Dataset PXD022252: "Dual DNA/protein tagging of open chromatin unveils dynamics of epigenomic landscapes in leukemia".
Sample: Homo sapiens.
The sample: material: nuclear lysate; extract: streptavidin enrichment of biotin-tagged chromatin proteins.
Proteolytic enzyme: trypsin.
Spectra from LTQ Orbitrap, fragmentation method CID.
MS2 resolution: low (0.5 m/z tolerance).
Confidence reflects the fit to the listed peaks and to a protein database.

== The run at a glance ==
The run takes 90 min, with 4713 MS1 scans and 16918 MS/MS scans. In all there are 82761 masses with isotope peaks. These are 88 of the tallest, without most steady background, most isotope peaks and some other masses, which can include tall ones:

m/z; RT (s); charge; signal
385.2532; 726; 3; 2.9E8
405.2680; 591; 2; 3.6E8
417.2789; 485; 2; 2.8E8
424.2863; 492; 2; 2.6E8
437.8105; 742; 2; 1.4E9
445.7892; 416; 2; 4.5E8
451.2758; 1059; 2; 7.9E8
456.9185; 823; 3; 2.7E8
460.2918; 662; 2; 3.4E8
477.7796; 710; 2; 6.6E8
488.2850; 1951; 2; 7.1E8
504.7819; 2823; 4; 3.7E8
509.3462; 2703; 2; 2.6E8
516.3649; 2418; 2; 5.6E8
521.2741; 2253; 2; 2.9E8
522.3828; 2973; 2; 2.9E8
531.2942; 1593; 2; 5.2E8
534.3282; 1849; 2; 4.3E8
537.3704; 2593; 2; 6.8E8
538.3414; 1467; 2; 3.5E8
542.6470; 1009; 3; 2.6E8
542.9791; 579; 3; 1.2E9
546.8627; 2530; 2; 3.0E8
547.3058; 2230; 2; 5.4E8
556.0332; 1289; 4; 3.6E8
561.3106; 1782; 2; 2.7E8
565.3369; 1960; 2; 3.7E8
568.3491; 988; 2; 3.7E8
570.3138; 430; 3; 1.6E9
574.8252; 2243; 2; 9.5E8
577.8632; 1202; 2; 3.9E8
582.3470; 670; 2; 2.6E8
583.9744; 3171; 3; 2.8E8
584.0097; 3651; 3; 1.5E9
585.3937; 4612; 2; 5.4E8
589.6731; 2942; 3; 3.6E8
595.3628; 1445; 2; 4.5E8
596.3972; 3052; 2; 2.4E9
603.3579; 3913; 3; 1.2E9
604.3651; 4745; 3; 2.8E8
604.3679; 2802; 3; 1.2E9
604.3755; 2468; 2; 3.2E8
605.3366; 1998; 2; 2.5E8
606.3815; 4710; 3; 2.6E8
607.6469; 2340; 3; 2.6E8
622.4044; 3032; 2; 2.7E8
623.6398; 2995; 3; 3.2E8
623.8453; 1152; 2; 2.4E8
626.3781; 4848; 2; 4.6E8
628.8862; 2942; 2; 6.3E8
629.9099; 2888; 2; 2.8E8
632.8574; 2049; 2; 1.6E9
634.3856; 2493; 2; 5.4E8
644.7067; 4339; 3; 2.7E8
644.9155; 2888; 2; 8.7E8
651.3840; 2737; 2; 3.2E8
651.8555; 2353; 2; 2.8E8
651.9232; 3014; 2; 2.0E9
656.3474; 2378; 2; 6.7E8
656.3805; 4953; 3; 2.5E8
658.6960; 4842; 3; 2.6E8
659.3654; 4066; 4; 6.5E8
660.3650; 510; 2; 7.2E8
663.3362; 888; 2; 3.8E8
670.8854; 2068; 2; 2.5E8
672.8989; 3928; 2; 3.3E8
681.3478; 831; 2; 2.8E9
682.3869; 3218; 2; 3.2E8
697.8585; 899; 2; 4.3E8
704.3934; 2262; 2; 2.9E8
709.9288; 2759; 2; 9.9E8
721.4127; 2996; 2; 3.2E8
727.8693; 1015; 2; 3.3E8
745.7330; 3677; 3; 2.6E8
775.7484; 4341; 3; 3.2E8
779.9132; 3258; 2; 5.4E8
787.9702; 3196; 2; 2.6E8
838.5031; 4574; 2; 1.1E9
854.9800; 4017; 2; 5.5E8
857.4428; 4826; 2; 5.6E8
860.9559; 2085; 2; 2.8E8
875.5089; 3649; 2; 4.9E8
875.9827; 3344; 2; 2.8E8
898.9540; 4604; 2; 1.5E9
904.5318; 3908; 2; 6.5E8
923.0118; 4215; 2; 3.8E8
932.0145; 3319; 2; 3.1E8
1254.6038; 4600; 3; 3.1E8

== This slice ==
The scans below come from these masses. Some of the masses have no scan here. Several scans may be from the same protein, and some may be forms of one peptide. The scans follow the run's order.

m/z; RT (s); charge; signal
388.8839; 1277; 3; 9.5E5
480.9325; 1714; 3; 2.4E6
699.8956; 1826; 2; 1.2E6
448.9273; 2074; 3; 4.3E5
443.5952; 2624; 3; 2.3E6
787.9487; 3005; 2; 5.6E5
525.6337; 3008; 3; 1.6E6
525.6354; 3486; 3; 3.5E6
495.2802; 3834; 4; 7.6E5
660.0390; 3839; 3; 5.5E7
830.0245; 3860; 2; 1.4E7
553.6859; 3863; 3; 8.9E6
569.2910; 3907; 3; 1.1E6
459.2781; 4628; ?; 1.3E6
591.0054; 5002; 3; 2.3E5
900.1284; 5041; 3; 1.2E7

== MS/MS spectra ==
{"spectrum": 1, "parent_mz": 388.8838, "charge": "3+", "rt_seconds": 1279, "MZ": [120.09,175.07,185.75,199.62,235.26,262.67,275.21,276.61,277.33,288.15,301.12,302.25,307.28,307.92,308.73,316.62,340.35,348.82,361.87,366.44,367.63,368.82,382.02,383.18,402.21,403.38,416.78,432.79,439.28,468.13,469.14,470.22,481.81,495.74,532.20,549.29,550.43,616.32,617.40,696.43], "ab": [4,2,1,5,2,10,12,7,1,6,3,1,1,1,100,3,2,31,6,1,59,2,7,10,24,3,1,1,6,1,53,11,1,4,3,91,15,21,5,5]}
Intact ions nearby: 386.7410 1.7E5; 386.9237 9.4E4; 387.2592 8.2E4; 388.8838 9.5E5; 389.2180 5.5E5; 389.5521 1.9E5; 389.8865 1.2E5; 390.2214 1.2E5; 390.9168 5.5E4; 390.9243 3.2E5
Hits:
1. [TMT6plex]-APAM[Oxidation]FNIR (99%)
Protein: Small ribosomal subunit protein eS1 (RPS3A, P61247)
Assigned peaks: y2 at 288.15 | y3 at 402.21 | y4 at 549.29 | y4(2+) at 275.21 | y5 at 696.43 | y5(2+) at 348.82 | b1 at 301.12 | b3 at 469.14 | b4 at 616.32 | b4(2+) at 308.73 | b6(2+) at 439.28 | b7(2+) at 495.74 | p-H2O(3+) at 383.18 | Imm-F at 120.09 | y3 M+1 at 403.38 | b3 M+1 at 470.22 | y4 M+1 at 550.43 | b4 M+1 at 617.40

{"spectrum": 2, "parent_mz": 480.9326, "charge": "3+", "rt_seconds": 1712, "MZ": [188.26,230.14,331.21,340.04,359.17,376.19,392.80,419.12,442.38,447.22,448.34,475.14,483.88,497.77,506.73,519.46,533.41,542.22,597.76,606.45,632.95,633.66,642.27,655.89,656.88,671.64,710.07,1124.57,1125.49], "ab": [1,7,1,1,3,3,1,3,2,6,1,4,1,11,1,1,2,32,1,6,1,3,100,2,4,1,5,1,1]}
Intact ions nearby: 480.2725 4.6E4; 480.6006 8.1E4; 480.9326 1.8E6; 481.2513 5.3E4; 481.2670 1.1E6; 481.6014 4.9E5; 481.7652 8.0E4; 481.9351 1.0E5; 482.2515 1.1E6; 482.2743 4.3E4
Hits:
1. [TMT6plex]-EGIQWEAK[TMT6plex] + a sodium ion in place of a proton (+21.982 Da) (site open) (90%)
Protein: Chromodomain-helicase-DNA-binding protein 4 (CHD4, Q14839)
Assigned peaks: y1 at 376.19 | y2 at 447.22 | y7(2+) at 542.22 | b1 at 359.17 | b6(2+) at 497.77 | p-H2O(3+) at 475.14 | y2 M+1 at 448.34

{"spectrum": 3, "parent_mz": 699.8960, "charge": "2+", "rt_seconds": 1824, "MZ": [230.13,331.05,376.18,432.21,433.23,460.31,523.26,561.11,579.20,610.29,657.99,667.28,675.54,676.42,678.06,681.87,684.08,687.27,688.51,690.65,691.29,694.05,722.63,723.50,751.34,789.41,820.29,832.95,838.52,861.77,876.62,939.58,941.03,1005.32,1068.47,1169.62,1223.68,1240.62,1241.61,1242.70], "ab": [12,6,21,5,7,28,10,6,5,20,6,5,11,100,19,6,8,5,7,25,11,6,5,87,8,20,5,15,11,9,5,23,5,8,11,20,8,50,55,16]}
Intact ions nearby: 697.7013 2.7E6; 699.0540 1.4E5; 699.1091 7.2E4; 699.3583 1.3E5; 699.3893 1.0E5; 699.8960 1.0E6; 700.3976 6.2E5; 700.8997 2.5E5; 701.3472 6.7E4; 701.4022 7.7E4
Hits:
1. [TMT6plex]-TETDLSFK[TMT6plex] (95%)
Protein: Proto-oncogene tyrosine-protein kinase Src (SRC, P12931)
Assigned peaks: y1 at 376.18 | y2 at 523.26 | y3 at 610.29 | y4 at 723.50 | y5 at 838.52 | y6 at 939.58 | y7 at 1068.47 | b1 at 331.05 | b2 at 460.31 | b3 at 561.11 | b4 at 676.42 | b5 at 789.41 | b6 at 876.62 | y5-H2O at 820.29 | b7-H2O at 1005.32 | a2 at 432.21

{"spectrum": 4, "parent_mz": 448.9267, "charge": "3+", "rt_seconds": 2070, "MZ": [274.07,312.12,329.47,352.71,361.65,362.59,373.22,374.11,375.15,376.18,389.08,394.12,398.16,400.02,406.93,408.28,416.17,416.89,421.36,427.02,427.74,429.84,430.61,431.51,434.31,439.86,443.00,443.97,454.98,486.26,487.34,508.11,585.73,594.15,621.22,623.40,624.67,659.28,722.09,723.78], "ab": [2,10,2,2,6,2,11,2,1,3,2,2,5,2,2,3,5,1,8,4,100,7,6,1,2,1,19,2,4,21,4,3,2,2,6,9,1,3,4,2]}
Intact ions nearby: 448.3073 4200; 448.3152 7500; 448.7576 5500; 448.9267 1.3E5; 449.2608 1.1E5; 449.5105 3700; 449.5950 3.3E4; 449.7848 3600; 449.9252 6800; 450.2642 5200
Hits:
1. [TMT6plex]-M[Oxidation]MLTHLVVR (85%)
2. [TMT6plex]-MM[Oxidation]LTHLVVR (10%)
The site of the modification is ambiguous.
Protein: Chromodomain-helicase-DNA-binding protein 4 (CHD4, Q14839) (or a close relative)
Assigned peaks for the first candidate: y3 at 373.22 | y4 at 486.26 | y5 at 623.40 | y5(2+) at 312.12 | b2 at 508.11 | b3 at 621.22 | b4(2+) at 361.65 | p-H2O(3+) at 443.00 | y3 M+1 at 374.11 | y4 M+1 at 487.34

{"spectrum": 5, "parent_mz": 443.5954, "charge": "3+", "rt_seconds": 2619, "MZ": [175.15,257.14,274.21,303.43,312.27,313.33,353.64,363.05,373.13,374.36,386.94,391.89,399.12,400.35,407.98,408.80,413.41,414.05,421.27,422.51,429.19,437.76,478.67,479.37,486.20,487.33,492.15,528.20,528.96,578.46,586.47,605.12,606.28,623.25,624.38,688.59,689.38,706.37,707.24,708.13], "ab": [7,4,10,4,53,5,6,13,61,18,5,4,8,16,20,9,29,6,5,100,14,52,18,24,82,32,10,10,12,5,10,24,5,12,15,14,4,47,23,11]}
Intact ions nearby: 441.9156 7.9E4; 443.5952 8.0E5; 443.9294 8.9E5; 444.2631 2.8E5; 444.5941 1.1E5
Compared with scan 4, this peptide measures about 15.99 Da lighter. The peaks in common include scan 4's y3, y4, y5 and y5(2+). Shifted by that mass: that scan's b2 to 492.15, b3 to 605.12.
Hits:
1. [TMT6plex]-MMLTHLVVR (99%)
Protein: Chromodomain-helicase-DNA-binding protein 4 (CHD4, Q14839) (or a close relative)
Assigned peaks: y1 at 175.15 | y2 at 274.21 | y3 at 373.13 | y4 at 486.20 | y5 at 623.25 | y5(2+) at 312.27 | y6(2+) at 363.05 | b2 at 492.15 | b3 at 605.12 | b4 at 706.37 | b5(2+) at 422.51 | b6(2+) at 478.67 | b7(2+) at 528.20 | y2-NH3 at 257.14 | p-H2O(3+) at 437.76 | y4 M+1 at 487.33 | b4 M+1 at 707.24

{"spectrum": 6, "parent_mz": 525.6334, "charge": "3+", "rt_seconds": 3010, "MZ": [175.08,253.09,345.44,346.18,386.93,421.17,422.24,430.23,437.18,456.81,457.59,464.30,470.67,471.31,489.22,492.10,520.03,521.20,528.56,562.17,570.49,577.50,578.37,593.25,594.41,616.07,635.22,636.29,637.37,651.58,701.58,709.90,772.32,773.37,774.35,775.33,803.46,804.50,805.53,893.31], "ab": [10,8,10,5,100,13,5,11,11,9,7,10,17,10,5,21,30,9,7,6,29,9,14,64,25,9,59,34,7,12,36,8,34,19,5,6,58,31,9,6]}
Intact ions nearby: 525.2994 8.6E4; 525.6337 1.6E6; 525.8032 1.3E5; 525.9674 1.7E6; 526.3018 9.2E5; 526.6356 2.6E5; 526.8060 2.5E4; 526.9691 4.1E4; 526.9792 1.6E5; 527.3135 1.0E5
Hits:
1. [TMT6plex]-SIYPLHDVFVR (99%)
Protein: Small ribosomal subunit protein eS1 (RPS3A, P61247)
Assigned peaks: y1 at 175.08 | y3 at 421.17 | y5 at 635.22 | y6 at 772.32 | y6(2+) at 386.93 | y8(2+) at 492.10 | b2 at 430.23 | b3 at 593.25 | b5 at 803.46 | b6(2+) at 470.67 | b7(2+) at 528.56 | b9(2+) at 651.58 | y3 M+1 at 422.24 | b3 M+1 at 594.41 | y6 M+1 at 773.37 | b5 M+1 at 804.50

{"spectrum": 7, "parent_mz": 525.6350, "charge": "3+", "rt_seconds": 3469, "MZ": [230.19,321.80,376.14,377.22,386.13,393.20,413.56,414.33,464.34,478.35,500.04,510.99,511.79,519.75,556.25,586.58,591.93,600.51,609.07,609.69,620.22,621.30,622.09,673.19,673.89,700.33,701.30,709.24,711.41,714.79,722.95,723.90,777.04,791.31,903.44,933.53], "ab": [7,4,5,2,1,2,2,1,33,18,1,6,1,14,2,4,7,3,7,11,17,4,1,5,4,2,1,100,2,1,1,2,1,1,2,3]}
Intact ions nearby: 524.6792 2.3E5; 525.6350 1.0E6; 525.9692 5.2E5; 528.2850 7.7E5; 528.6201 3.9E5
Hits:
1. [TMT6plex]-YAILNEPFK[TMT6plex] with a sodium ion in place of a proton (+21.982 Da); the site is not settled (90%)
Protein: Chromodomain-helicase-DNA-binding protein 4 (CHD4, Q14839)
Assigned peaks: y1 at 376.14 | y3 at 620.22 | y7(2+) at 556.25 | b2 at 464.34 | b6(2+) at 478.35 | b8(2+) at 600.51 | p-H2O(3+) at 519.75 | y1 M+1 at 377.22 | y3 M+1 at 621.30

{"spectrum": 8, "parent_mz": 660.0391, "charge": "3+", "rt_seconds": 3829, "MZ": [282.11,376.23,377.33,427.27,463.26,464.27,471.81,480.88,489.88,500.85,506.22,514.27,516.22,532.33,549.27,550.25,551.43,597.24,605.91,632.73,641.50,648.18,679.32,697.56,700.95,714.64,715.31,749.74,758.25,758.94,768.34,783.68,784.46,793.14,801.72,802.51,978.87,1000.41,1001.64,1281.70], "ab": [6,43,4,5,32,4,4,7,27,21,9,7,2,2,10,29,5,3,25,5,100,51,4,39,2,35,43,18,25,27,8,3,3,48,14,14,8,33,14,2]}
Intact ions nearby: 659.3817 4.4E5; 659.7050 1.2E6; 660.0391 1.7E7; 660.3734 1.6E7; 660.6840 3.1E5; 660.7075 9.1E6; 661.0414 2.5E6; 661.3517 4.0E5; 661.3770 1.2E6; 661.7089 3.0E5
Hits:
1. [TMT6plex]-LYPPDNAPLAFSSK[TMT6plex] (99%)
Protein: Isoform 2 of Splicing regulatory glutamine/lysine-rich protein 1 (SREK1, Q8WXA9-2)
Assigned peaks: y1 at 376.23 | y2 at 463.26 | y3 at 550.25 | y5 at 768.34 | y7(2+) at 489.88 | b2 at 506.22 | b7 at 1000.41 | b7(2+) at 500.85 | b8(2+) at 549.27 | b9(2+) at 605.91 | b10 at 1281.70 | b10(2+) at 641.50 | b11(2+) at 715.31 | b12(2+) at 758.25 | b13(2+) at 801.72 | y3-H2O at 532.33 | y7-H2O(2+) at 480.88 | y8-H2O(2+) at 516.22 | b13-H2O(2+) at 793.14 | b12-H2O(2+) or b12-NH3(2+) at 749.74 | y1 M+1 at 377.33 | y2 M+1 at 464.27 | y3 M+1 at 551.43

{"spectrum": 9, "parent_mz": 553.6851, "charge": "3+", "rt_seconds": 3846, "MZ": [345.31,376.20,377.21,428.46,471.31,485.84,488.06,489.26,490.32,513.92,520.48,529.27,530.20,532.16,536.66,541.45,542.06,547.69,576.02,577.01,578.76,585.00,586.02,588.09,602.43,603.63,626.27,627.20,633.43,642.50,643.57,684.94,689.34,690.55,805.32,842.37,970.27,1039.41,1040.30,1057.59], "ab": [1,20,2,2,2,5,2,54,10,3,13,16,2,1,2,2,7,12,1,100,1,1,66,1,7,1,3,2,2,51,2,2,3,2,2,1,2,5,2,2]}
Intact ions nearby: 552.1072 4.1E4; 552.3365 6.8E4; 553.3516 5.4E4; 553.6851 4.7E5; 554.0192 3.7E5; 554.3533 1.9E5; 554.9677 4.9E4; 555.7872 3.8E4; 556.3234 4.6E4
Hits:
1. [TMT6plex]-AVLITDQSILK[TMT6plex] (99%)
Protein: Rab proteins geranylgeranyltransferase component A 2 (CHML, P26374)
Assigned peaks: y1 at 376.20 | y2 at 489.26 | y3 at 602.43 | y4 at 689.34 | b4 at 626.27 | b7(2+) at 485.84 | b8 at 1057.59 | b8(2+) at 529.27 | b9(2+) at 586.02 | b10(2+) at 642.50 | y2-H2O at 471.31 | b8-H2O(2+) at 520.48 | b9-H2O(2+) at 577.01 | p-H2O(3+) at 547.69 | y1 M+1 at 377.21 | y2 M+1 at 490.32 | b4 M+1 at 627.20

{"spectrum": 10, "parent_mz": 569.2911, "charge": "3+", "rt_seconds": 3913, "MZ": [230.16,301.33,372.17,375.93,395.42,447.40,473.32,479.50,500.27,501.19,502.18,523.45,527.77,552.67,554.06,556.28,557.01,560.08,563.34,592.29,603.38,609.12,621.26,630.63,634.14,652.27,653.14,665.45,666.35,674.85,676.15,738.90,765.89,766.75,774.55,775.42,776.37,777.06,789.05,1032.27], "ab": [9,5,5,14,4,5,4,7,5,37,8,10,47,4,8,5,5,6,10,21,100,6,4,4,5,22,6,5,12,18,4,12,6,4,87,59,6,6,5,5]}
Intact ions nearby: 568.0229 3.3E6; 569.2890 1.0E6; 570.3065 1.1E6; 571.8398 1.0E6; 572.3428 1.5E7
Hits:
1. [TMT6plex]-AAEVWMDEFK[TMT6plex] + a sodium ion in place of a proton (+21.982 Da) (site open) (90%)
Protein: Polypeptide N-acetylgalactosaminyltransferase 12 (GALNT12, Q8IXK2)
Assigned peaks: y1 at 375.93 | y2 at 523.45 | y3 at 652.27 | y7(2+) at 603.38 | b2 at 372.17 | b3 at 501.19 | b7(2+) at 527.77 | b8(2+) at 592.29 | a3 at 473.32 | p-H2O(3+) at 563.34 | b3 M+1 at 502.18 | y3 M+1 at 653.14

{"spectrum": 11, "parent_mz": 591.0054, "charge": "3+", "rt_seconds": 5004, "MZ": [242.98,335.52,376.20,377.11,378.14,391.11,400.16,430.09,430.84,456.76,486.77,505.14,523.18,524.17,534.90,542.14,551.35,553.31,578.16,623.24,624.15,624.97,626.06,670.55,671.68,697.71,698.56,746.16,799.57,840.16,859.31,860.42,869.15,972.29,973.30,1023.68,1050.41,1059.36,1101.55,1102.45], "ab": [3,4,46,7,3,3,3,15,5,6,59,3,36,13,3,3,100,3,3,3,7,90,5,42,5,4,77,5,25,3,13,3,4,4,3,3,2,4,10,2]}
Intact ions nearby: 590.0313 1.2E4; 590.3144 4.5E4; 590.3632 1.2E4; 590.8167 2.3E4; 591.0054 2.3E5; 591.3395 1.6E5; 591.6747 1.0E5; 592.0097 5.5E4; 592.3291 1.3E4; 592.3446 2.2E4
Hits:
1. [TMT6plex]-TTADQLLEFFK[TMT6plex] (99%)
Protein: Isoform 2 of Splicing regulatory glutamine/lysine-rich protein 1 (SREK1, Q8WXA9-2) (or a close relative)
Assigned peaks: y1 at 376.20 | y2 at 523.18 | y4 at 799.57 | y4(2+) at 400.16 | y5(2+) at 456.76 | b5 at 746.16 | b6 at 859.31 | b6(2+) at 430.09 | b7 at 972.29 | b7(2+) at 486.77 | b8 at 1101.55 | b8(2+) at 551.35 | b9(2+) at 624.97 | b10(2+) at 698.56 | y9(2+) or y3 at 670.55 | y1 M+1 at 377.11 | y2 M+1 at 524.17 | b6 M+1 at 860.42 | b7 M+1 at 973.30 | b8 M+1 at 1102.45

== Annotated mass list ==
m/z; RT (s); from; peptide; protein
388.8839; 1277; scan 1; [TMT6plex]-APAM[Oxidation]FNIR; RPS3A
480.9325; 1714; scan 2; [TMT6plex]-EGIQWEAK[TMT6plex] + a sodium ion in place of a proton (+21.982 Da) (site open); CHD4
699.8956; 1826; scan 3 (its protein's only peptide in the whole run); [TMT6plex]-TETDLSFK[TMT6plex]; SRC (rests on one peptide)
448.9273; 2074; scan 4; [TMT6plex]-M[Oxidation]MLTHLVVR (site uncertain); CHD4 (or a close relative)
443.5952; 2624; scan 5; [TMT6plex]-MMLTHLVVR; CHD4 (or a close relative)
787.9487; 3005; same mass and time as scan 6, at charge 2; [TMT6plex]-SIYPLHDVFVR; RPS3A
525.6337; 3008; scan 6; [TMT6plex]-SIYPLHDVFVR; RPS3A
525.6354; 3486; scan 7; [TMT6plex]-YAILNEPFK[TMT6plex] with a sodium ion in place of a proton (+21.982 Da) (unlocalised); CHD4
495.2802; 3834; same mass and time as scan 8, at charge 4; [TMT6plex]-LYPPDNAPLAFSSK[TMT6plex]; SREK1
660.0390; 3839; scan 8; [TMT6plex]-LYPPDNAPLAFSSK[TMT6plex]; SREK1
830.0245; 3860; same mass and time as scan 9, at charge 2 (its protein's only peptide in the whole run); [TMT6plex]-AVLITDQSILK[TMT6plex]; CHML (rests on one peptide)
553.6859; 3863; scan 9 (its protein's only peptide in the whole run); [TMT6plex]-AVLITDQSILK[TMT6plex]; CHML (rests on one peptide)
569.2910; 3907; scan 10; [TMT6plex]-AAEVWMDEFK[TMT6plex] + a sodium ion in place of a proton (+21.982 Da) (site open); GALNT12
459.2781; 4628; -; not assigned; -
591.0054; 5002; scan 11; [TMT6plex]-TTADQLLEFFK[TMT6plex]; SREK1 (or a close relative)
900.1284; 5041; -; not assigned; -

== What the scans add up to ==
- Scans 1 and 6: 2 peptides of Small ribosomal subunit protein eS1 (RPS3A, P61247). These scans cover residues 35-42 and 203-213 of its 264 residues.
- Scans 2, 4, 5 and 7: 3 peptides of Chromodomain-helicase-DNA-binding protein 4 (CHD4, Q14839). These scans cover residues 417-424, 1192-1200 and 1758-1766 of its 1912 residues. 1 of the peptides could also come from a close relative.
- Scans 8 and 11: 2 peptides of Isoform 2 of Splicing regulatory glutamine/lysine-rich protein 1 (SREK1, Q8WXA9-2). These scans cover residues 50-63 and 194-204 of its 624 residues. 1 of the peptides could also come from a close relative.